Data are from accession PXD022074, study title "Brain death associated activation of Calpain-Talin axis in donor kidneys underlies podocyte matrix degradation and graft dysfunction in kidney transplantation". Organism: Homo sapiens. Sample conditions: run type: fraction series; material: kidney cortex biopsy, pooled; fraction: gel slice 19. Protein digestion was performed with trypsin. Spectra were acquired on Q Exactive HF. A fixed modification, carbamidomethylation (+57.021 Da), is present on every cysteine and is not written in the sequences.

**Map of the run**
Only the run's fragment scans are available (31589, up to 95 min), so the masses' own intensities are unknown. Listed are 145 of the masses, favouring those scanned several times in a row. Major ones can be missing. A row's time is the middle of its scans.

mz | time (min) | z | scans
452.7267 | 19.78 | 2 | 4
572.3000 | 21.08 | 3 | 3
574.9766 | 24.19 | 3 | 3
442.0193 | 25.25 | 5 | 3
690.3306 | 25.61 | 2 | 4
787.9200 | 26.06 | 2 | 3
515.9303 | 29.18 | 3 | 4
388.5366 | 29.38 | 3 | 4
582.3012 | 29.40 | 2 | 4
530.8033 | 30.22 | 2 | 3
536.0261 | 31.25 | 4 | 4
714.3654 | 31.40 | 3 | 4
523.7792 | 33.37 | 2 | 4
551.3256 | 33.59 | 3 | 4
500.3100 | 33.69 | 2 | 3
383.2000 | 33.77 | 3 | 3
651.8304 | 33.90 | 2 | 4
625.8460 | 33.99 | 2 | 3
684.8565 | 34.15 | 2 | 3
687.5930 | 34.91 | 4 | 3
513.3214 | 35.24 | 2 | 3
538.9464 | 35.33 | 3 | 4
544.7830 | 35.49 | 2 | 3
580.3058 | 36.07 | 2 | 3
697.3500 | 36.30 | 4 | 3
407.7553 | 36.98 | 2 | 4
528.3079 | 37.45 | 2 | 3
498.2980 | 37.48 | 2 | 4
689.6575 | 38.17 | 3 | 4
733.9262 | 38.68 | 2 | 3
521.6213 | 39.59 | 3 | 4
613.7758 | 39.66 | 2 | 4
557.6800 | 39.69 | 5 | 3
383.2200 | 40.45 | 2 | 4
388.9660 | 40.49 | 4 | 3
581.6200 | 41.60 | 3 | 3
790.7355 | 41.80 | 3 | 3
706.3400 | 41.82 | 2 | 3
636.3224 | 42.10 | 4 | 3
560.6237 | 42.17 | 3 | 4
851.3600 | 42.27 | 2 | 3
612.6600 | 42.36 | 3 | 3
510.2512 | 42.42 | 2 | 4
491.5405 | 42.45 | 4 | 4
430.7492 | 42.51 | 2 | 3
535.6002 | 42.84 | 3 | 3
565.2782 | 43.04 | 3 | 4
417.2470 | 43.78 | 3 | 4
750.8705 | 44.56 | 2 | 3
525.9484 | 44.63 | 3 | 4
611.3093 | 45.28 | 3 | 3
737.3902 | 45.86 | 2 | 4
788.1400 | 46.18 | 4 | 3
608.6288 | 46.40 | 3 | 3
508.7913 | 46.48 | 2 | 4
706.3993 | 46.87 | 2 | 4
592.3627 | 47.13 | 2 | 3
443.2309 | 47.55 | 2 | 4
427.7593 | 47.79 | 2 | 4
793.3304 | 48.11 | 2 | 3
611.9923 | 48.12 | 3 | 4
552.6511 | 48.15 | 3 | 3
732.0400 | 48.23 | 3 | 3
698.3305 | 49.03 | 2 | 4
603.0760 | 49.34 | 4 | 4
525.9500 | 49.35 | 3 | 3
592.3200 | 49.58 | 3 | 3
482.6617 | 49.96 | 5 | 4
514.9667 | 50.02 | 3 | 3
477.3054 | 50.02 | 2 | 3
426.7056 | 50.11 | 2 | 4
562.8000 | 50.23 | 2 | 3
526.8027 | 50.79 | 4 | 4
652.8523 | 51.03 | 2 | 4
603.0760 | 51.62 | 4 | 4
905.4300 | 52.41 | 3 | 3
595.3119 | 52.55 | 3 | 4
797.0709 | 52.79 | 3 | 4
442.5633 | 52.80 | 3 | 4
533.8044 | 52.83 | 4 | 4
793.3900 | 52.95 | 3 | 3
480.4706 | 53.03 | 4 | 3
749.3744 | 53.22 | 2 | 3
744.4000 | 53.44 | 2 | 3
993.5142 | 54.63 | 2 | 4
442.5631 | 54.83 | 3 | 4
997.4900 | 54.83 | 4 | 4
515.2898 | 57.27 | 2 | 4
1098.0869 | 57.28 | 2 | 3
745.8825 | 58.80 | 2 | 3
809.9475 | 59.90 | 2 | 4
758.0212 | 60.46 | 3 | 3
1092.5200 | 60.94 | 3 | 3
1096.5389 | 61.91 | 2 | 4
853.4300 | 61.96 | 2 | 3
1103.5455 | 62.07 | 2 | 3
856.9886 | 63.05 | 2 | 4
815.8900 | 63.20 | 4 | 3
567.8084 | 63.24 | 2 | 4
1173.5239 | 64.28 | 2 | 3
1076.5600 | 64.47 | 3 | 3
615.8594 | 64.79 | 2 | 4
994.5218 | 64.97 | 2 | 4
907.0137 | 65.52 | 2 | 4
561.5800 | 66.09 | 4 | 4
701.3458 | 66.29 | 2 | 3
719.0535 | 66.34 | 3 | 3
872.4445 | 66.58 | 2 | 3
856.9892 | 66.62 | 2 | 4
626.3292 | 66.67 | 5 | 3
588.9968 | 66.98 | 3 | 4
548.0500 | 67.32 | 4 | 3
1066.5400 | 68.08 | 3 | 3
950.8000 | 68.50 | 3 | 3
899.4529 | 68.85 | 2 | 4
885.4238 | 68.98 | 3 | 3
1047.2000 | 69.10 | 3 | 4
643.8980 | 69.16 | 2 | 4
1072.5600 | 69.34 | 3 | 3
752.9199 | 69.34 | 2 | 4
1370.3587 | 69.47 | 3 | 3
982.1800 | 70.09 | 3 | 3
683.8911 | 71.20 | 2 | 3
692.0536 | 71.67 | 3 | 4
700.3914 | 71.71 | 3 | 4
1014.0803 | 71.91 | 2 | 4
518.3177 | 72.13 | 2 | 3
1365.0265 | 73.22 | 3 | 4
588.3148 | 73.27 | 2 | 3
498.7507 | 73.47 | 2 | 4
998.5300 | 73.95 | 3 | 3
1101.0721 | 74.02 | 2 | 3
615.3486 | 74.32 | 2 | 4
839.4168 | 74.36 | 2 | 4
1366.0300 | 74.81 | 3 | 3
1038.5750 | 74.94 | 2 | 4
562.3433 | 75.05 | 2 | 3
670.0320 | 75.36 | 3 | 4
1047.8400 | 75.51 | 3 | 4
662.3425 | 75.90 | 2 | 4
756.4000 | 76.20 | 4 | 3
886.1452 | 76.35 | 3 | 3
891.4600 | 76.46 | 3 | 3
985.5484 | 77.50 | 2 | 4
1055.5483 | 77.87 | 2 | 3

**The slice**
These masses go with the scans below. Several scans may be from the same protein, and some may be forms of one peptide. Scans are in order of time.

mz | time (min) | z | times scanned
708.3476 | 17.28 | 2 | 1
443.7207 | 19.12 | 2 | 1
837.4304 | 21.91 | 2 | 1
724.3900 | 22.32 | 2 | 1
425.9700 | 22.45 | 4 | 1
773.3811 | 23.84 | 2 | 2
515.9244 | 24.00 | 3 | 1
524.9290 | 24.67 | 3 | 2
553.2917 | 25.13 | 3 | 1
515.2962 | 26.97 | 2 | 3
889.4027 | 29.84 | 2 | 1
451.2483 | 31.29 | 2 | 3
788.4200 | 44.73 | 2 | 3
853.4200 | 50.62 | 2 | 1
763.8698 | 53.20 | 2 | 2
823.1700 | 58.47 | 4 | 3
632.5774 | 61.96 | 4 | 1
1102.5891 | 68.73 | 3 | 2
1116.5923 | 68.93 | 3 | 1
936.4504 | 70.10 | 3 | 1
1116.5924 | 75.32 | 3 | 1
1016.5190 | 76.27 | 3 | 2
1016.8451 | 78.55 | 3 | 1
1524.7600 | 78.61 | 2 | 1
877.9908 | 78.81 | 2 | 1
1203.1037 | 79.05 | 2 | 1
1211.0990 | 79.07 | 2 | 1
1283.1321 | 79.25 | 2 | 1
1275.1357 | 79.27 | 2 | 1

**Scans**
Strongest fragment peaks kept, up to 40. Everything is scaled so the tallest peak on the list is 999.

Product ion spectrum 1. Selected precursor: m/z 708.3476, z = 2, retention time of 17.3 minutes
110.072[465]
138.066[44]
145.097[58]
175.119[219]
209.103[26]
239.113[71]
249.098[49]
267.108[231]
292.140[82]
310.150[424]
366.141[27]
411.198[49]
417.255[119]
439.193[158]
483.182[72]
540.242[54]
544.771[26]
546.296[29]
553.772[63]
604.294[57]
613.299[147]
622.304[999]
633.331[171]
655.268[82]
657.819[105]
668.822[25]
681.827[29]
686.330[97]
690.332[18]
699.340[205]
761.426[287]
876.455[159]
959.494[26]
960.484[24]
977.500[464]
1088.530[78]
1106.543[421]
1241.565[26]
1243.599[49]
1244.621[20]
Assignment: TAHETDKSEGGKR [almost certain]
Source protein: Chromobox protein homolog 1 (CBX1, P83916)
Fragment assignments: 110.072 -> imm H, 145.097 -> a(2), 175.119 -> y(1), 209.103 -> int. AH, 239.113 -> int. HE-CO, 249.098 -> int. HE-H2O, 267.108 -> int. HE, 292.140 -> b(3)-H2O, 310.150 -> b(3), 411.198 -> a(4), 417.255 -> y(4), 439.193 -> b(4), 483.182 -> int. HETD, 540.242 -> b(5), 544.771 -> y(10)-H2O²⁺, 546.296 -> y(5), 553.772 -> y(10)²⁺, 613.299 -> y(11)-H2O²⁺, 622.304 -> y(11)²⁺, 633.331 -> y(6), 655.268 -> b(6), 657.819 -> y(12)²⁺, 699.340 -> parent-H2O²⁺, 761.426 -> y(7), 876.455 -> y(8), 959.494 -> y(9)-H2O, 977.500 -> y(9), 1088.530 -> y(10)-H2O, 1106.543 -> y(10), 1241.565 -> b(12), 1243.599 -> y(11)

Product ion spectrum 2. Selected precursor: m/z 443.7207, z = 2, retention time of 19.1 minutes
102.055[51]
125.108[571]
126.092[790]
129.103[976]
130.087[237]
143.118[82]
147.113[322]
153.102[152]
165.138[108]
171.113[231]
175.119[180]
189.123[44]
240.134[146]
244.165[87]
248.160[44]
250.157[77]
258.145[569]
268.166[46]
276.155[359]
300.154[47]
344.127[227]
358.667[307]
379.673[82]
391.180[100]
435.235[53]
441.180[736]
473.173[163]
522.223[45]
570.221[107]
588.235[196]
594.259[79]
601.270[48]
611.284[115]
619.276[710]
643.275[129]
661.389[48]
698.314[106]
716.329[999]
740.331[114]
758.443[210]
Assignment: [Acetyl]-KPPMDEK [highly likely]
Source protein: Glutathione S-transferase A1 (GSTA1, P08263) (or a close relative)
Fragment assignments: 102.055 -> imm E, 129.103 -> y(1)-H2O, 130.087 -> y(1)-NH3, 143.118 -> a(1), 147.113 -> y(1), 171.113 -> b(1), 250.157 -> b(2)-H2O, 258.145 -> y(2)-H2O, 268.166 -> b(2), 276.155 -> y(2), 344.127 -> int. PMD, 358.667 -> y(6)²⁺, 391.180 -> y(3), 441.180 -> int. PPMD, 473.173 -> int. PMDE, 522.223 -> y(4), 570.221 -> int. PPMDE, 594.259 -> b(5)-NH3, 601.270 -> y(5)-H2O, 611.284 -> b(5), 619.276 -> y(5), 698.314 -> y(6)-H2O, 716.329 -> y(6), 740.331 -> b(6)

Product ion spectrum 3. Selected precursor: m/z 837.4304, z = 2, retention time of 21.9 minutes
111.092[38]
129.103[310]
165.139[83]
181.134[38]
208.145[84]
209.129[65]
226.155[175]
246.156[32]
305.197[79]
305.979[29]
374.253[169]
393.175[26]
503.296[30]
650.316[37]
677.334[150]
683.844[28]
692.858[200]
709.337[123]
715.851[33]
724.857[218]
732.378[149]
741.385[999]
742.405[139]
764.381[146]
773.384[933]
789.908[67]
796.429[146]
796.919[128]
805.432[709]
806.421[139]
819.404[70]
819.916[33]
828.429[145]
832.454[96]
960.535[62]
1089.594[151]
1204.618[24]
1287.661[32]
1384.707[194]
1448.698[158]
Assignment: KPPM[Oxidation]DEKSLEEARK [almost certain]
Source protein: Glutathione S-transferase A1 (GSTA1, P08263) (or a close relative)
Fragment assignments: 129.103 -> y(1)-H2O, 208.145 -> b(2)-H2O, 209.129 -> b(2)-NH3, 226.155 -> b(2), 305.197 -> b(3)-H2O, 374.253 -> y(3), 503.296 -> y(4), 650.316 -> b(6)-CH4SO, 692.858 -> y(12)-CH4SO²⁺, 715.851 -> y(12)-H2O²⁺, 724.857 -> y(12)²⁺, 741.385 -> y(13)-CH4SO²⁺, 764.381 -> b(13)²⁺, 773.384 -> y(13)²⁺, 805.432 -> parent-CH4SO²⁺, 828.429 -> parent-H2O²⁺, 832.454 -> y(7), 1089.594 -> y(9), 1204.618 -> y(10), 1287.661 -> y(11)-CH4SO, 1384.707 -> y(12)-CH4SO, 1448.698 -> y(12)

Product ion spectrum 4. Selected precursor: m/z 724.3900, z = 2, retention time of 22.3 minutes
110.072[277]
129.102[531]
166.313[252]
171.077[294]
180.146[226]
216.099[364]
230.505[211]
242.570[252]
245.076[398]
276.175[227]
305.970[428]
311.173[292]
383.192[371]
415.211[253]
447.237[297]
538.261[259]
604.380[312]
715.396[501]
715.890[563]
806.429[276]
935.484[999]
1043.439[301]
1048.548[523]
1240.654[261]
Assignment: QSLAIESDGKKGSK [highly likely]
Source protein: Phosphatidylcholine transfer protein (PCTP, Q9UKL6)
Fragment assignments: 129.102 -> y(1)-H2O, 216.099 -> b(2), 311.173 -> b(3)-H2O, 383.192 -> b(4)-NH3, 604.380 -> y(6), 715.396 -> parent-H2O²⁺, 715.890 -> parent-NH3²⁺, 806.429 -> y(8), 935.484 -> y(9)

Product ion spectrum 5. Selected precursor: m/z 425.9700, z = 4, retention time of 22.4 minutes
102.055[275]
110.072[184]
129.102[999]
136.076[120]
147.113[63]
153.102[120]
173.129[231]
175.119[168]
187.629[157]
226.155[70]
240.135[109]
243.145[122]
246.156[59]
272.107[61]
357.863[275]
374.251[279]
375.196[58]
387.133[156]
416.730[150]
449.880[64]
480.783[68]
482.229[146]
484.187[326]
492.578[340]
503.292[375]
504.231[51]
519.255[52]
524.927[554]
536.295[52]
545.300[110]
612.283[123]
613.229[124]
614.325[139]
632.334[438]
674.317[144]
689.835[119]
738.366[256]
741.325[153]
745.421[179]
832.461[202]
Assignment: not identified

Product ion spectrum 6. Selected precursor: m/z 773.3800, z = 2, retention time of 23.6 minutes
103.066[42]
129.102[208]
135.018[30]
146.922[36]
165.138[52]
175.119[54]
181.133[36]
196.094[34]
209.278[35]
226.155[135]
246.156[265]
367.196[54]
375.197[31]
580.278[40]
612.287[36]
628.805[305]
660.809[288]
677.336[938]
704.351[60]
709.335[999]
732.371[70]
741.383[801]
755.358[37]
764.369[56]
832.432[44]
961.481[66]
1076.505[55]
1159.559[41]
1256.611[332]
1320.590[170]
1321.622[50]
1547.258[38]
Compared with scan 3, this peptide measures about 128.10 Da lighter. Recurring here: scan 3's b(2). Moved by the same mass: that scan's y(3) to 246.156 (y(2) here), y(4) to 375.197 (y(3) here), y(7) to 704.351 (y(6) here), y(9) to 961.481 (y(8) here), y(10) to 1076.505 (y(9) here).
Assignment: KPPM[Oxidation]DEKSLEEAR [almost certain]
Source protein: Glutathione S-transferase A1 (GSTA1, P08263) (or a close relative)
Fragment assignments: 175.119 -> y(1), 226.155 -> b(2), 246.156 -> y(2), 375.197 -> y(3), 580.278 -> y(10)-CH4SO²⁺, 612.287 -> y(10)²⁺, 628.805 -> y(11)-CH4SO²⁺, 660.809 -> y(11)²⁺, 677.336 -> y(12)-CH4SO²⁺, 704.351 -> y(6), 709.335 -> y(12)²⁺, 741.383 -> parent-CH4SO²⁺, 764.369 -> parent-H2O²⁺, 961.481 -> y(8), 1076.505 -> y(9), 1159.559 -> y(10)-CH4SO, 1256.611 -> y(11)-CH4SO, 1320.590 -> y(11)

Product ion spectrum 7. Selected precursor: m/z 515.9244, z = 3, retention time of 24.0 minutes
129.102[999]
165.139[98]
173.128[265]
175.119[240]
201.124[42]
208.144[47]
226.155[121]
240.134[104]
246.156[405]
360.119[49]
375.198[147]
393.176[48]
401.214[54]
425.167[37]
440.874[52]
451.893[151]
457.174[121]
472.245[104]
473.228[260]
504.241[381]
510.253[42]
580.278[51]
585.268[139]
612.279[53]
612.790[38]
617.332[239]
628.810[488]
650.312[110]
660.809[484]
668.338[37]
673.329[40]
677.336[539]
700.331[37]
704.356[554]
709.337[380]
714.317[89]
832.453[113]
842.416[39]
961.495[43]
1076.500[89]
The same neutral mass as scan 6, at another charge and at about the same time. The peaks in common include that scan's y(1), y(2), y(3), y(6), y(8), y(10)²⁺, y(11)²⁺ and y(12)²⁺.
Assignment: KPPM[Oxidation]DEKSLEEAR [almost certain]
Source protein: Glutathione S-transferase A1 (GSTA1, P08263) (or a close relative)
Fragment assignments: 173.128 -> int. SL-CO, 175.119 -> y(1), 201.124 -> int. SL, 208.144 -> b(2)-H2O, 226.155 -> b(2), 246.156 -> y(2), 375.198 -> y(3), 440.874 -> y(11)³⁺, 457.174 -> int. PPM[Oxidation]D, 472.245 -> y(8)-H2O²⁺, 473.228 -> y(12)³⁺, 504.241 -> y(4), 510.253 -> parent-NH3³⁺, 585.268 -> b(5), 612.279 -> y(10)²⁺, 617.332 -> y(5), 628.810 -> y(11)-CH4SO²⁺, 650.312 -> b(6)-CH4SO, 660.809 -> y(11)²⁺, 677.336 -> y(12)-CH4SO²⁺, 700.331 -> y(12)-H2O²⁺, 704.356 -> y(6), 709.337 -> y(12)²⁺, 714.317 -> b(6), 832.453 -> y(7), 842.416 -> b(7), 961.495 -> y(8)

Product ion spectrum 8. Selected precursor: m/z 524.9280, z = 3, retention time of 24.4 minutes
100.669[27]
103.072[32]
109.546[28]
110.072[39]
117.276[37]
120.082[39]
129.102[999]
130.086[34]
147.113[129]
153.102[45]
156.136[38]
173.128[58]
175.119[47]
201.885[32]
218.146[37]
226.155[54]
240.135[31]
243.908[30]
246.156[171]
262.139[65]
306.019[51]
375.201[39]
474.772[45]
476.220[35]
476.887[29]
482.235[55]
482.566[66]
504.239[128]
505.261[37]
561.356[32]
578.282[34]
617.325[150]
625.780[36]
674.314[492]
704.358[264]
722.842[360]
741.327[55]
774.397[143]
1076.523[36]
Assignment: no reliable match

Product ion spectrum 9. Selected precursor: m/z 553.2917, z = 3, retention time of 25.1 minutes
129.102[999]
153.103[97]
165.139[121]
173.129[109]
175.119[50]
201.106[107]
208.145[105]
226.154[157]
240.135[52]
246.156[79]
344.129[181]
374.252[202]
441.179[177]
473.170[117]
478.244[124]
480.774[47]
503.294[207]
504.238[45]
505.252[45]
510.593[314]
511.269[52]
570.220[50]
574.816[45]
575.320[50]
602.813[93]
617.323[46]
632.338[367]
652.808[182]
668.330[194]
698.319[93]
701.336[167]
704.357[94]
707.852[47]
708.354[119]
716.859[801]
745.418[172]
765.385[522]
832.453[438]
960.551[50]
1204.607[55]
Against scan 3, this peptide measures about 15.99 Da lighter. Shared peaks include scan 3's b(2), y(3), y(4), y(7) and y(10). Shifted by that mass, divided by the ion's charge: scan 3's y(12)²⁺ to 716.859, y(13)²⁺ to 765.385.
Assignment: KPPMDEKSLEEARK [almost certain]
Source protein: Glutathione S-transferase A1 (GSTA1, P08263) (or a close relative)
Fragment assignments: 129.102 -> y(1)-H2O, 153.103 -> b(3)-H2O²⁺, 208.145 -> b(2)-H2O, 226.154 -> b(2), 344.129 -> int. PMD, 374.252 -> y(3), 441.179 -> int. PPMD, 473.170 -> int. PMDE, 478.244 -> y(12)³⁺, 480.774 -> y(8)²⁺, 503.294 -> y(4), 505.252 -> b(9)-NH3²⁺, 510.593 -> y(13)³⁺, 570.220 -> int. PPMDE, 602.813 -> y(10)²⁺, 632.338 -> y(5), 668.330 -> y(11)²⁺, 698.319 -> b(6), 707.852 -> y(12)-H2O²⁺, 708.354 -> y(12)-NH3²⁺, 716.859 -> y(12)²⁺, 745.418 -> y(6), 765.385 -> y(13)²⁺, 832.453 -> y(7), 960.551 -> y(8), 1204.607 -> y(10)

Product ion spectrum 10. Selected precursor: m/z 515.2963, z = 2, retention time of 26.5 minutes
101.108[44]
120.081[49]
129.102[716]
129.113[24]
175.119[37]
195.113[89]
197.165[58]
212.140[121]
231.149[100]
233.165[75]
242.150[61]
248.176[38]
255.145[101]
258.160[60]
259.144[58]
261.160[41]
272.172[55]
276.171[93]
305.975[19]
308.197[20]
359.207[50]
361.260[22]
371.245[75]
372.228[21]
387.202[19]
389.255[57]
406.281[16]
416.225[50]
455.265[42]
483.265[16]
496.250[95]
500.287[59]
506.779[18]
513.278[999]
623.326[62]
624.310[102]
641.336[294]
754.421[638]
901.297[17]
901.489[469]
Assignment: KFLQPGSPR [almost certain]
Source protein: Glutathione S-transferase A1 (GSTA1, P08263) (or a close relative)
Fragment assignments: 101.108 -> a(1), 120.081 -> imm F, 129.113 -> imm R, 175.119 -> y(1), 233.165 -> int. FL-CO, 242.150 -> int. LQ, 248.176 -> a(2), 255.145 -> y(2)-NH3, 258.160 -> b(2)-H2O, 259.144 -> b(2)-NH3, 261.160 -> int. FL, 272.172 -> y(2), 276.171 -> b(2), 359.207 -> y(3), 361.260 -> a(3), 371.245 -> b(3)-H2O, 372.228 -> b(3)-NH3, 389.255 -> b(3), 416.225 -> y(4), 496.250 -> y(5)-NH3, 500.287 -> b(4)-NH3, 506.779 -> parent-NH3²⁺, 513.278 -> y(5), 623.326 -> y(6)-H2O, 624.310 -> y(6)-NH3, 641.336 -> y(6), 754.421 -> y(7), 901.489 -> y(8)

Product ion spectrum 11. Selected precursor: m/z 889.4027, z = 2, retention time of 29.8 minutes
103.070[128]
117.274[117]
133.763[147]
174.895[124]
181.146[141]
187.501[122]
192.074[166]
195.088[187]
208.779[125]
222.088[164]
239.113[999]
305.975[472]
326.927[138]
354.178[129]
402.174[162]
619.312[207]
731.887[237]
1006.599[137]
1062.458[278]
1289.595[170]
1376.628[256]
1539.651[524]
Assignment: THYSNIEANESEEVR [highly likely]
Source protein: Calpain small subunit 1 (CAPNS1, P04632)
Fragment assignments: 239.113 -> b(2), 402.174 -> b(3), 619.312 -> y(5), 1062.458 -> y(9), 1289.595 -> y(11), 1376.628 -> y(12)

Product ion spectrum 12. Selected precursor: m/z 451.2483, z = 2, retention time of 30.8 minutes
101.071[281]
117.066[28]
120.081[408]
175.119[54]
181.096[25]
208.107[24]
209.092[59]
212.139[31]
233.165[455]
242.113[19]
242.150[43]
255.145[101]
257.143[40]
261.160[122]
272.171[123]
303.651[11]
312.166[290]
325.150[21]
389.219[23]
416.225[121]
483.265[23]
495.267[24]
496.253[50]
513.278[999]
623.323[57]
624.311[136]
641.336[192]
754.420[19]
Against scan 10, this peptide measures about 128.10 Da lighter. The peaks in common include scan 10's y(1), y(2), y(4), y(5), y(6) and y(7). Moved by the same mass: scan 10's b(3) to 261.160 (b(2) here).
Assignment: FLQPGSPR [almost certain]
Source protein: Glutathione S-transferase A1 (GSTA1, P08263) (or a close relative)
Fragment assignments: 101.071 -> imm Q, 120.081 -> imm F, 175.119 -> y(1), 233.165 -> a(2), 242.113 -> int. PGS, 242.150 -> int. LQ, 255.145 -> y(2)-NH3, 257.143 -> y(5)²⁺, 261.160 -> b(2), 272.171 -> y(2), 312.166 -> y(6)-H2O²⁺, 389.219 -> b(3), 416.225 -> y(4), 495.267 -> y(5)-H2O, 496.253 -> y(5)-NH3, 513.278 -> y(5), 623.323 -> y(6)-H2O, 624.311 -> y(6)-NH3, 641.336 -> y(6), 754.420 -> y(7)

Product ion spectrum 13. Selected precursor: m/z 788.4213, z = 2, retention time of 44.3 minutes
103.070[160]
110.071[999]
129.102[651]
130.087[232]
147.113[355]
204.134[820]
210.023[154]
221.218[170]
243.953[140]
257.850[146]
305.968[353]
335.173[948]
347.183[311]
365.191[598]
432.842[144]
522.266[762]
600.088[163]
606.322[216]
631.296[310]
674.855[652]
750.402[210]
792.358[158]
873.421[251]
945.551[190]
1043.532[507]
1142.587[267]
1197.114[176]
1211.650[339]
Assignment: NLHHELELGVVMGK [almost certain]
Source protein: Oxaloacetate tautomerase FAHD1, mitochondrial (FAHD1, Q6P587)
Fragment assignments: 110.071 -> imm H, 129.102 -> y(1)-H2O, 130.087 -> y(1)-NH3, 147.113 -> y(1), 204.134 -> y(2), 335.173 -> y(3), 347.183 -> b(3)-H2O, 365.191 -> b(3), 522.266 -> b(9)²⁺, 606.322 -> y(11)²⁺, 631.296 -> b(5), 674.855 -> y(12)²⁺, 873.421 -> b(7), 945.551 -> y(9), 1043.532 -> b(9), 1142.587 -> b(10), 1211.650 -> y(11)

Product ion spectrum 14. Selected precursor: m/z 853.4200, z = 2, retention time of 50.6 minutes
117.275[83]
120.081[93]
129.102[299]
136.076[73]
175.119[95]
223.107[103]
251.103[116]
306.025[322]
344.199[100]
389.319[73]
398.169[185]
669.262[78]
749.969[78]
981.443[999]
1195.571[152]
Assignment: SYFLTIPYEECKR [highly likely]
Source protein: Nicotinamide riboside kinase 1 (NMRK1, Q9NWW6)
Fragment assignments: 120.081 -> imm F, 136.076 -> imm Y, 175.119 -> y(1), 223.107 -> a(2), 251.103 -> b(2), 398.169 -> b(3), 981.443 -> y(7), 1195.571 -> y(9)

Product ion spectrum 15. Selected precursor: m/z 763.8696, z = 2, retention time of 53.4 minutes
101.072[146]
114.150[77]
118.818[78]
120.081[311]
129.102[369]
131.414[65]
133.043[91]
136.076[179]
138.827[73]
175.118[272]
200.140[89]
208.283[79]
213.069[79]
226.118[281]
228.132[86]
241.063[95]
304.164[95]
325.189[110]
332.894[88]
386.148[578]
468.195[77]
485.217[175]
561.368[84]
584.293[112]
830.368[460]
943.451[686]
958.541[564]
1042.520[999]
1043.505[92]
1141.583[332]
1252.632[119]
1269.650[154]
Assignment: CPQVVISFYEER [almost certain]
Source protein: Chromobox protein homolog 1 (CBX1, P83916)
Fragment assignments: 101.072 -> imm Q, 120.081 -> imm F, 133.043 -> a(1), 136.076 -> imm Y, 175.118 -> y(1), 226.118 -> int. PQ, 304.164 -> y(2), 325.189 -> int. PQV, 386.148 -> b(3), 468.195 -> b(4)-NH3, 485.217 -> b(4), 584.293 -> b(5), 830.368 -> y(6), 943.451 -> y(7), 1042.520 -> y(8), 1141.583 -> y(9), 1252.632 -> y(10)-NH3, 1269.650 -> y(10)

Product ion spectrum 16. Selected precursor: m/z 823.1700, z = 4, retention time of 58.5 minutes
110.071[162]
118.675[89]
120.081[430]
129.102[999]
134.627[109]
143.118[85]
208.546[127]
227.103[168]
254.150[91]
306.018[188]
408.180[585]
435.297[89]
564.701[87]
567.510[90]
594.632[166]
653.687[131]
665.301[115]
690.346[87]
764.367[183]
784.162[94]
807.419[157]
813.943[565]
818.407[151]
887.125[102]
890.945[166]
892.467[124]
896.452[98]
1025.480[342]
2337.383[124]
Assignment: GVGPVKENDEIEAGIHGLVSM[Oxidation]TFKVEKPEY picked at isotope +1 [about even]
Source protein: Oxaloacetate tautomerase FAHD1, mitochondrial (FAHD1, Q6P587), if the peptide is right
Fragment assignments: 110.071 -> imm H, 120.081 -> imm F, 129.102 -> a(2), 227.103 -> int. PE, 254.150 -> int. VGP, 408.180 -> y(3), 665.301 -> y(5), 764.367 -> y(6), 818.407 -> parent-H2O⁴⁺, 890.945 -> y(15)²⁺, 892.467 -> y(7), 896.452 -> b(9), 1025.480 -> b(10)

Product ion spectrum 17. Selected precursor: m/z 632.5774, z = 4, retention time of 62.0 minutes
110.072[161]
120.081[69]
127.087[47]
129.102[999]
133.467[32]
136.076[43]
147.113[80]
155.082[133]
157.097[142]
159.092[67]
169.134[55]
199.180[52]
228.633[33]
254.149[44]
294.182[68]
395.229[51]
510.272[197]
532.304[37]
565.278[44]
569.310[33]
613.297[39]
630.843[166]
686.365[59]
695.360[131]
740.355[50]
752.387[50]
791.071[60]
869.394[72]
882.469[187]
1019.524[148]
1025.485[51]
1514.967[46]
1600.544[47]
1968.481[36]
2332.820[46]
Assignment: GVGPVKENDEIEAGIHGLVSMTFK [highly likely]
Source protein: Oxaloacetate tautomerase FAHD1, mitochondrial (FAHD1, Q6P587)
Fragment assignments: 110.072 -> imm H, 120.081 -> imm F, 127.087 -> int. GP-CO, 129.102 -> a(2), 147.113 -> y(1), 155.082 -> int. GP, 157.097 -> b(2), 254.149 -> int. VGP, 294.182 -> y(2), 395.229 -> y(3), 510.272 -> y(9)²⁺, 613.297 -> y(5), 630.843 -> y(12)²⁺, 686.365 -> y(13)-H2O²⁺, 695.360 -> y(13)²⁺, 791.071 -> y(22)³⁺, 882.469 -> y(8), 1019.524 -> y(9), 1025.485 -> b(10)

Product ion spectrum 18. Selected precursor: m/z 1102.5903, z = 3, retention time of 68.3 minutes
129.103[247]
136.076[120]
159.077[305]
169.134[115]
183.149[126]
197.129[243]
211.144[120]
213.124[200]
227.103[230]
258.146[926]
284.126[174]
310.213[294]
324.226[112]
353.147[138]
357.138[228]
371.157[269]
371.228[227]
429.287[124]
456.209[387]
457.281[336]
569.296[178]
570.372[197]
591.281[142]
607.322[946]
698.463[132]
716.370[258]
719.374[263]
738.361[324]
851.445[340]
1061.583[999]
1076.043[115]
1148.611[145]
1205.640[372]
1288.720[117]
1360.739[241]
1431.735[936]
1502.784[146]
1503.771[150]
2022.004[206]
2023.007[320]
Assignment: SAVLSEPVLFLKPSTAYAPEGSPILMPAYTR [highly likely]
Source protein: Oxaloacetate tautomerase FAHD1, mitochondrial (FAHD1, Q6P587)
Fragment assignments: 136.076 -> imm Y, 159.077 -> b(2), 169.134 -> int. PV-CO, 183.149 -> int. PI-CO, 197.129 -> int. PV, 211.144 -> int. PI, 227.103 -> int. EP, 258.146 -> b(3), 284.126 -> int. PEG, 310.213 -> int. PVL, 324.226 -> int. PIL, 371.157 -> int. PEGS, 371.228 -> b(4), 457.281 -> int. PVLF, 569.296 -> b(6)-H2O, 591.281 -> int. PSTAYA, 607.322 -> y(5), 698.463 -> int. PVLFLK, 716.370 -> y(13)²⁺, 738.361 -> y(6), 851.445 -> y(7), 1061.583 -> y(9), 1148.611 -> y(10), 1205.640 -> y(11), 1431.735 -> y(13), 1502.784 -> y(14), 2022.004 -> y(19), 2023.007 -> y(19) 13C

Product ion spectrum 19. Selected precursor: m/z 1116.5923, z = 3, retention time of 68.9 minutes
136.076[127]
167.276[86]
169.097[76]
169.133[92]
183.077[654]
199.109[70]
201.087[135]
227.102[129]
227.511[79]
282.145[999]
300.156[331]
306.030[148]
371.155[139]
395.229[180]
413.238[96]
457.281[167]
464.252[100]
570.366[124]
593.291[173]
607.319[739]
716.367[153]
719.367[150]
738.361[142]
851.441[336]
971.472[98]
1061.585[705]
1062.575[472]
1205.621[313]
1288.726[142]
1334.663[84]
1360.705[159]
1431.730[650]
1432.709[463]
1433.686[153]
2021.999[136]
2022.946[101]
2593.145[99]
Assignment: [Acetyl]-SAVLSEPVLFLKPSTAYAPEGSPILMPAYTR [less likely]
Source protein: Oxaloacetate tautomerase FAHD1, mitochondrial (FAHD1, Q6P587), if the peptide is right
Fragment assignments: 136.076 -> imm Y, 169.097 -> int. AP, 183.077 -> b(2)-H2O, 199.109 -> int. EP-CO, 201.087 -> b(2), 227.102 -> int. EP, 282.145 -> b(3)-H2O, 300.156 -> b(3), 371.155 -> int. PEGS, 395.229 -> b(4)-H2O, 413.238 -> b(4), 457.281 -> int. PVLF, 570.366 -> int. PVLFL, 607.319 -> y(5), 716.367 -> y(13)²⁺, 738.361 -> y(6), 851.441 -> y(7), 1061.585 -> y(9), 1205.621 -> y(11), 1334.663 -> y(12), 1431.730 -> y(13), 2021.999 -> y(19)

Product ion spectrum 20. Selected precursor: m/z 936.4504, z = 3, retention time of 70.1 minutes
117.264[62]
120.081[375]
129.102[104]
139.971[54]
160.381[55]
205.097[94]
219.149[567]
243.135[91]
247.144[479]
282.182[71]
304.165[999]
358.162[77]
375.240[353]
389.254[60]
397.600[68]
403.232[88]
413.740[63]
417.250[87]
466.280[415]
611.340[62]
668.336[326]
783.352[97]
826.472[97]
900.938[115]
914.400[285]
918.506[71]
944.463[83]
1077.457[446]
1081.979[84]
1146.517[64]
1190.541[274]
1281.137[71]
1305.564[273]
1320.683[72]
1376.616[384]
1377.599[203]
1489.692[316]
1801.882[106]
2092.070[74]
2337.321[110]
Assignment: VFGVLEDCSPTLLADIYMDSDYRK [almost certain]
Source protein: Phosphatidylcholine transfer protein (PCTP, Q9UKL6)
Fragment assignments: 120.081 -> imm F, 129.102 -> y(1)-H2O, 205.097 -> int. FG, 219.149 -> a(2), 243.135 -> int. LE, 247.144 -> b(2), 304.165 -> b(3), 358.162 -> int. LED, 375.240 -> a(4), 403.232 -> b(4), 417.250 -> int. FGVL, 466.280 -> y(3), 611.340 -> int. PTLLAD, 668.336 -> y(5), 783.352 -> y(6), 900.938 -> y(15)²⁺, 914.400 -> y(7), 944.463 -> y(16)²⁺, 1077.457 -> y(8), 1081.979 -> y(18)²⁺, 1146.517 -> y(19)²⁺, 1190.541 -> y(9), 1305.564 -> y(10), 1376.616 -> y(11), 1489.692 -> y(12)

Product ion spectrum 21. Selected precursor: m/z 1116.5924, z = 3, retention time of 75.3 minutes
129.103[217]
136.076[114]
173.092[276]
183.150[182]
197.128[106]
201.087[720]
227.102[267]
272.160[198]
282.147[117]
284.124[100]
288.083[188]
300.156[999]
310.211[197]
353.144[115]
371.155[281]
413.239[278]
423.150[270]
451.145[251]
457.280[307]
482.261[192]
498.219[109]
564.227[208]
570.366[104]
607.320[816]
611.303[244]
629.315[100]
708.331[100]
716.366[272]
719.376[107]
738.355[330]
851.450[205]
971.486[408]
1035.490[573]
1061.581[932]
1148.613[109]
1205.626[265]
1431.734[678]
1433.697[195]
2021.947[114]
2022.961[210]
Assignment: [Acetyl]-SAVLSEPVLFLKPSTAYAPEGSPILMPAYTR [less likely]
Source protein: Oxaloacetate tautomerase FAHD1, mitochondrial (FAHD1, Q6P587), if the peptide is right
Fragment assignments: 136.076 -> imm Y, 173.092 -> a(2), 197.128 -> int. PV, 201.087 -> b(2), 227.102 -> int. EP, 272.160 -> a(3), 282.147 -> b(3)-H2O, 284.124 -> int. PEG, 300.156 -> b(3), 310.211 -> int. PVL, 371.155 -> int. PEGS, 413.239 -> b(4), 457.280 -> int. PVLF, 482.261 -> b(5)-H2O, 570.366 -> int. PVLFL, 607.320 -> y(5), 611.303 -> b(6)-H2O, 629.315 -> b(6), 716.366 -> y(13)²⁺, 738.355 -> y(6), 851.450 -> y(7), 1061.581 -> y(9), 1148.613 -> y(10), 1205.626 -> y(11), 1431.734 -> y(13)

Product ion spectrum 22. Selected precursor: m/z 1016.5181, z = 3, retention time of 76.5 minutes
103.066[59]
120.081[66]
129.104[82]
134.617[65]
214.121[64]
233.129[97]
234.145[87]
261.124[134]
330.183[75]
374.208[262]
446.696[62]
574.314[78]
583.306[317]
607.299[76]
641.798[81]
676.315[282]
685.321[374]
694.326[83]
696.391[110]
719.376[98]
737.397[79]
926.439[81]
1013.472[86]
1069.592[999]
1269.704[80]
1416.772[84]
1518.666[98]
Assignment: VNGELRQEGETSSMIFSIPYIISYVSK [highly likely]
Source protein: Oxaloacetate tautomerase FAHD1, mitochondrial (FAHD1, Q6P587)
Fragment assignments: 120.081 -> imm F, 129.104 -> y(1)-H2O, 214.121 -> b(2), 233.129 -> int. PY-CO, 234.145 -> y(2), 261.124 -> int. PY, 374.208 -> int. IPY, 583.306 -> y(5), 607.299 -> b(11)²⁺, 641.798 -> b(12)-H2O²⁺, 685.321 -> b(13)-H2O²⁺, 694.326 -> b(13)²⁺, 696.391 -> y(6), 1069.592 -> y(9), 1269.704 -> y(11), 1416.772 -> y(12), 1518.666 -> b(14)

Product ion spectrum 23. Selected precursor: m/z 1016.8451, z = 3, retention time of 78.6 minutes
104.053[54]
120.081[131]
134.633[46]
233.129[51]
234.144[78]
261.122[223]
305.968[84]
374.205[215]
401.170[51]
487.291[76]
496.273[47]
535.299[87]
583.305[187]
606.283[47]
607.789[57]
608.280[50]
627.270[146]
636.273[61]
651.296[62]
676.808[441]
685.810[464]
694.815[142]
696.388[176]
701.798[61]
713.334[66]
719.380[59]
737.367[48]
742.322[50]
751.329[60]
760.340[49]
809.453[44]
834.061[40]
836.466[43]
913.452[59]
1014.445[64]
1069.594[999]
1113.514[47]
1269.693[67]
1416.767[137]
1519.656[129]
Against scan 22, the neutral mass is about 0.98 Da heavier. Shared peaks include scan 22's y(2), y(5), y(6), y(9), y(11) and y(12). Shifted by that mass, divided by the ion's charge: that scan's b(11)²⁺ to 607.789, b(13)²⁺ to 694.815, b(14) to 1519.656.
Assignment: VN[Deamidated]GELRQEGETSSMIFSIPYIISYVSK [highly likely]
Source protein: Oxaloacetate tautomerase FAHD1, mitochondrial (FAHD1, Q6P587)
Fragment assignments: 104.053 -> imm M, 120.081 -> imm F, 233.129 -> int. PY-CO, 234.144 -> y(2), 261.122 -> int. PY, 374.205 -> int. IPY, 401.170 -> b(4), 487.291 -> int. IPYI, 496.273 -> y(4), 535.299 -> y(9)²⁺, 583.305 -> y(5), 607.789 -> b(11)²⁺, 651.296 -> b(12)²⁺, 685.810 -> b(13)-H2O²⁺, 694.815 -> b(13)²⁺, 696.388 -> y(6), 751.329 -> b(14)-H2O²⁺, 760.340 -> b(14)²⁺, 1069.594 -> y(9), 1113.514 -> b(10), 1269.693 -> y(11), 1416.767 -> y(12), 1519.656 -> b(14)

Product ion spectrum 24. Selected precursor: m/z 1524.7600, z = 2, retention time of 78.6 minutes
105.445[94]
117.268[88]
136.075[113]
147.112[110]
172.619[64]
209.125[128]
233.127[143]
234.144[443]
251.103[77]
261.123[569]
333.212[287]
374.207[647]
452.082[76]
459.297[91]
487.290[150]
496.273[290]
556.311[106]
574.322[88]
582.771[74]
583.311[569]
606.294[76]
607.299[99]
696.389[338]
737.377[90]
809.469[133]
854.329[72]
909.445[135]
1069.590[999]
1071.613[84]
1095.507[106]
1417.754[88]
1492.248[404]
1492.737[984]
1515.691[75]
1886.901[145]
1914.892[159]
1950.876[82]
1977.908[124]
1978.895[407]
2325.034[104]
Same neutral mass as scan 23, in a different charge state and at about the same time. The peaks in common include that scan's y(2), y(4), y(5), y(6) and y(9).
Assignment: VN[Deamidated]GELRQEGETSSMIFSIPYIISYVSK [more likely than not] or VNGELRQEGETSSMIFSIPYIISYVSK picked at isotope +1 [less likely]
Source protein: Oxaloacetate tautomerase FAHD1, mitochondrial (FAHD1, Q6P587)
Fragment assignments under the best match: 136.075 -> imm Y, 147.112 -> y(1), 234.144 -> y(2), 333.212 -> y(3), 374.207 -> int. IPY, 487.290 -> int. IPYI, 496.273 -> y(4), 574.322 -> int. PYIIS, 583.311 -> y(5), 696.389 -> y(6), 809.469 -> y(7), 909.445 -> b(8)-H2O, 1069.590 -> y(9), 1095.507 -> b(10)-H2O

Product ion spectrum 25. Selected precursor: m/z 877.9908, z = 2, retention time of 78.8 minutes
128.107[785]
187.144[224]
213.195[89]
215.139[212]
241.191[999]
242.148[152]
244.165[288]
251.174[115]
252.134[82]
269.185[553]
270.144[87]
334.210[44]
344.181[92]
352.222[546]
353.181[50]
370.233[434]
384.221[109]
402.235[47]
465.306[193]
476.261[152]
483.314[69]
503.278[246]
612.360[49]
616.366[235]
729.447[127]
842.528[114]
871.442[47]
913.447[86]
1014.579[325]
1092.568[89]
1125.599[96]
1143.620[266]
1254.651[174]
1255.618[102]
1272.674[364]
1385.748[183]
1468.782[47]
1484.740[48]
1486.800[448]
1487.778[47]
Assignment: [Acetyl]-IITLEEGDIILTGTPK [more likely than not]
Source protein: Oxaloacetate tautomerase FAHD1, mitochondrial (FAHD1, Q6P587), if the peptide is right
Fragment assignments: 128.107 -> a(1), 187.144 -> int. IT-CO, 215.139 -> int. IT, 241.191 -> a(2), 244.165 -> y(2), 251.174 -> b(2)-H2O, 269.185 -> b(2), 344.181 -> int. TLE, 352.222 -> b(3)-H2O, 370.233 -> b(3), 384.221 -> y(4)-H2O, 402.235 -> y(4), 465.306 -> b(4)-H2O, 483.314 -> b(4), 503.278 -> y(5), 612.360 -> b(5), 616.366 -> y(6), 729.447 -> y(7), 842.528 -> y(8), 913.447 -> b(8), 1014.579 -> y(10), 1125.599 -> y(11)-H2O, 1143.620 -> y(11), 1254.651 -> y(12)-H2O, 1255.618 -> y(12)-NH3, 1272.674 -> y(12), 1385.748 -> y(13), 1468.782 -> y(14)-H2O, 1486.800 -> y(14)

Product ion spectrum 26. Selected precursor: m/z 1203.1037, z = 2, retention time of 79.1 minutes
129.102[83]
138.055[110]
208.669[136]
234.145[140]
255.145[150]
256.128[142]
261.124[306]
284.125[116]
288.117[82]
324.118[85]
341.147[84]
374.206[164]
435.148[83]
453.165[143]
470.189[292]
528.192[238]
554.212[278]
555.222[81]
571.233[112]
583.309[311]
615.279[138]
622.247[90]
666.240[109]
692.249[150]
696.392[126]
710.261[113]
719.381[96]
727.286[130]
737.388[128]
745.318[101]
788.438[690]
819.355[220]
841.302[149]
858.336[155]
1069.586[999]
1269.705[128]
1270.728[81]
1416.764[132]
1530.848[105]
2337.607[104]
Compared with scan 22, the neutral mass is about 642.34 Da lighter. The peaks in common include scan 22's y(2), y(5), y(6), y(9), y(11) and y(12).
Assignment: [Delta:H(2)C(2)]-QEGETSSMIFSIPYIISYVSK [highly likely]
Source protein: Oxaloacetate tautomerase FAHD1, mitochondrial (FAHD1, Q6P587)
Fragment assignments: 129.102 -> y(1)-H2O, 234.145 -> y(2), 256.128 -> a(2), 261.124 -> int. PY, 284.125 -> b(2), 288.117 -> int. GET, 324.118 -> b(3)-NH3, 341.147 -> b(3), 374.206 -> int. IPY, 453.165 -> b(4)-NH3, 470.189 -> b(4), 554.212 -> b(5)-NH3, 571.233 -> b(5), 583.309 -> y(5), 696.392 -> y(6), 727.286 -> b(7)-H2O, 737.388 -> int. PYIISY, 858.336 -> b(8)-H2O, 1069.586 -> y(9), 1269.705 -> y(11), 1416.764 -> y(12)

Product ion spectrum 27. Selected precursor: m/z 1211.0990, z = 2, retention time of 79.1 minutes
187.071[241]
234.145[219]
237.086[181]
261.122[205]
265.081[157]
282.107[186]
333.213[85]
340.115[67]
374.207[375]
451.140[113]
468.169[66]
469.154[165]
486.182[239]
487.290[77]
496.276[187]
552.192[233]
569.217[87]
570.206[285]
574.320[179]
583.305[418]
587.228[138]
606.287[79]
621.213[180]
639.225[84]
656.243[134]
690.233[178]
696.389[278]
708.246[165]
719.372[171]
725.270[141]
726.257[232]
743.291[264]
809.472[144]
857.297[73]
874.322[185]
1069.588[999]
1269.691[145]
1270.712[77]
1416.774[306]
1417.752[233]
Assignment: [Acetyl]-QEGETSSMIFSIPYIISYVSK [less likely]
Source protein: Oxaloacetate tautomerase FAHD1, mitochondrial (FAHD1, Q6P587), if the peptide is right
Fragment assignments: 187.071 -> int. EG, 234.145 -> y(2), 261.122 -> int. PY, 282.107 -> b(2)-H2O, 333.213 -> y(3), 340.115 -> b(3)-NH3, 374.207 -> int. IPY, 468.169 -> b(4)-H2O, 469.154 -> b(4)-NH3, 486.182 -> b(4), 487.290 -> int. IPYI, 496.276 -> y(4), 569.217 -> b(5)-H2O, 570.206 -> b(5)-NH3, 574.320 -> int. PYIIS, 583.305 -> y(5), 587.228 -> b(5), 656.243 -> b(6)-H2O, 696.389 -> y(6), 743.291 -> b(7)-H2O, 809.472 -> y(7), 874.322 -> b(8)-H2O, 1069.588 -> y(9), 1269.691 -> y(11), 1416.774 -> y(12)

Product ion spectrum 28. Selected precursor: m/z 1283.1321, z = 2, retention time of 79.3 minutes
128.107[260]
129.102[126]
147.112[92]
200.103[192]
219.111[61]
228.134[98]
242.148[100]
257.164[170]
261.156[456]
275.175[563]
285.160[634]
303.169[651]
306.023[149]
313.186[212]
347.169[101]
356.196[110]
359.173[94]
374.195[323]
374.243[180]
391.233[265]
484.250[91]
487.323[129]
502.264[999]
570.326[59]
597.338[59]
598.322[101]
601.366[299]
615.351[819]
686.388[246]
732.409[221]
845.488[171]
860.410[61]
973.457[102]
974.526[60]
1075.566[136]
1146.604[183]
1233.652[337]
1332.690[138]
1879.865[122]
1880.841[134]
Assignment: [Acetyl]-LFAQLAGDDMEVSATELMNILNK [more likely than not]
Source protein: Calpain small subunit 1 (CAPNS1, P04632), if the peptide is right
Fragment assignments: 128.107 -> a(1), 129.102 -> y(1)-H2O, 147.112 -> y(1), 200.103 -> int. AQ, 219.111 -> int. FA, 228.134 -> int. NI, 242.148 -> int. QL, 261.156 -> y(2), 275.175 -> a(2), 285.160 -> b(2)-H2O, 303.169 -> b(2), 313.186 -> int. AQL, 347.169 -> int. FAQ, 356.196 -> b(3)-H2O, 359.173 -> int. LMN, 374.243 -> y(3), 484.250 -> b(4)-H2O, 487.323 -> y(4), 502.264 -> b(4), 597.338 -> b(5)-H2O, 598.322 -> b(5)-NH3, 601.366 -> y(5), 615.351 -> b(5), 686.388 -> b(6), 732.409 -> y(6), 845.488 -> y(7), 973.457 -> b(9), 974.526 -> y(8), 1075.566 -> y(9), 1146.604 -> y(10), 1233.652 -> y(11), 1879.865 -> y(17)

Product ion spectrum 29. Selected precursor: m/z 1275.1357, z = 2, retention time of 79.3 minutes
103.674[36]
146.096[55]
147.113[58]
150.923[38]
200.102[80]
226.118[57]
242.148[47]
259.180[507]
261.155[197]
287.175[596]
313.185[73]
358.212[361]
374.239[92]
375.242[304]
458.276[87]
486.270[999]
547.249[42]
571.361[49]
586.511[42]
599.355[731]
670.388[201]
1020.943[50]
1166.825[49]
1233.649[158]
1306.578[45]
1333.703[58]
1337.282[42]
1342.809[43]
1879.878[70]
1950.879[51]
Assignment: [Delta:H(2)C(2)]-LFAQLAGDDMEVSATELMNILNK [about even]
Source protein: Calpain small subunit 1 (CAPNS1, P04632), if the peptide is right
Fragment assignments: 147.113 -> y(1), 200.102 -> int. AQ, 242.148 -> int. QL, 259.180 -> a(2), 261.155 -> y(2), 287.175 -> b(2), 313.185 -> int. AQL, 358.212 -> b(3), 374.239 -> y(3), 458.276 -> a(4), 486.270 -> b(4), 571.361 -> a(5), 599.355 -> b(5), 670.388 -> b(6), 1233.649 -> y(11), 1879.878 -> y(17)

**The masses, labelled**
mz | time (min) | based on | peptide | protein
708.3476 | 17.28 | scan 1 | TAHETDKSEGGKR | CBX1
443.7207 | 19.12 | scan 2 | [Acetyl]-KPPMDEK | GSTA1 (or a close relative)
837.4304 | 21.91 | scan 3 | KPPM[Oxidation]DEKSLEEARK | GSTA1 (or a close relative)
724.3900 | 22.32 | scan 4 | QSLAIESDGKKGSK | PCTP
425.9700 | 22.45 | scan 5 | unknown | -
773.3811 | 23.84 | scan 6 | KPPM[Oxidation]DEKSLEEAR | GSTA1 (or a close relative)
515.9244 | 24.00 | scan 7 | KPPM[Oxidation]DEKSLEEAR | GSTA1 (or a close relative)
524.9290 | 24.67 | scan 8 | unknown | -
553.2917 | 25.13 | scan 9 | KPPMDEKSLEEARK | GSTA1 (or a close relative)
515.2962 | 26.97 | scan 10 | KFLQPGSPR | GSTA1 (or a close relative)
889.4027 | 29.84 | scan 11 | THYSNIEANESEEVR | CAPNS1
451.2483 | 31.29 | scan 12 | FLQPGSPR | GSTA1 (or a close relative)
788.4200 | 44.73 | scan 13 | NLHHELELGVVMGK | FAHD1
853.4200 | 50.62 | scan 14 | SYFLTIPYEECKR | NMRK1
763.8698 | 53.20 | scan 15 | CPQVVISFYEER | CBX1
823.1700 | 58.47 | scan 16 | GVGPVKENDEIEAGIHGLVSM[Oxidation]TFKVEKPEY picked at isotope +1 (uncertain) | FAHD1, if the peptide is right
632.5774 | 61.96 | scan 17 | GVGPVKENDEIEAGIHGLVSMTFK | FAHD1
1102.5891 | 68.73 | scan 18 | SAVLSEPVLFLKPSTAYAPEGSPILMPAYTR | FAHD1
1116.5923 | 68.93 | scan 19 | [Acetyl]-SAVLSEPVLFLKPSTAYAPEGSPILMPAYTR (only a guess) | FAHD1, if the peptide is right
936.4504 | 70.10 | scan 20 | VFGVLEDCSPTLLADIYMDSDYRK | PCTP
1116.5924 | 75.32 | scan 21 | [Acetyl]-SAVLSEPVLFLKPSTAYAPEGSPILMPAYTR (only a guess) | FAHD1, if the peptide is right
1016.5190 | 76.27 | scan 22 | VNGELRQEGETSSMIFSIPYIISYVSK | FAHD1
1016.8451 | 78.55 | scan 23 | VN[Deamidated]GELRQEGETSSMIFSIPYIISYVSK | FAHD1
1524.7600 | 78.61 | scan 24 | VN[Deamidated]GELRQEGETSSMIFSIPYIISYVSK (uncertain) | FAHD1
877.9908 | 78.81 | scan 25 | [Acetyl]-IITLEEGDIILTGTPK (uncertain) | FAHD1, if the peptide is right
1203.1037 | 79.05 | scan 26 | [Delta:H(2)C(2)]-QEGETSSMIFSIPYIISYVSK | FAHD1
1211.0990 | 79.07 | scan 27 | [Acetyl]-QEGETSSMIFSIPYIISYVSK (only a guess) | FAHD1, if the peptide is right
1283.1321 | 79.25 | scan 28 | [Acetyl]-LFAQLAGDDMEVSATELMNILNK (uncertain) | CAPNS1, if the peptide is right
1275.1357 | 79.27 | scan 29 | [Delta:H(2)C(2)]-LFAQLAGDDMEVSATELMNILNK (only a guess) | CAPNS1, if the peptide is right

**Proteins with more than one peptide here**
- Scans 1 and 15: 2 peptides of Chromobox protein homolog 1 (CBX1, P83916). These scans cover residues 73-85 and 156-167 of its 185 residues.
- Scans 2, 3, 6, 7, 9, 10 and 12: 5 peptides of Glutathione S-transferase A1 (GSTA1, P08263). These scans cover residues 196-218 of its 222 residues. Each could also come from a close relative.
- Scans 4 and 20: 2 peptides of Phosphatidylcholine transfer protein (PCTP, Q9UKL6). These scans cover residues 56-79 and 157-170 of its 214 residues.
- Scans 13, 17, 18, 22, 23, 24 and 26: 5 peptides of Oxaloacetate tautomerase FAHD1, mitochondrial (FAHD1, Q6P587). These scans cover residues 33-77, 149-175 and 192-215 of its 221 residues. Scans 16, 19, 21, 25 and 27 may belong here too.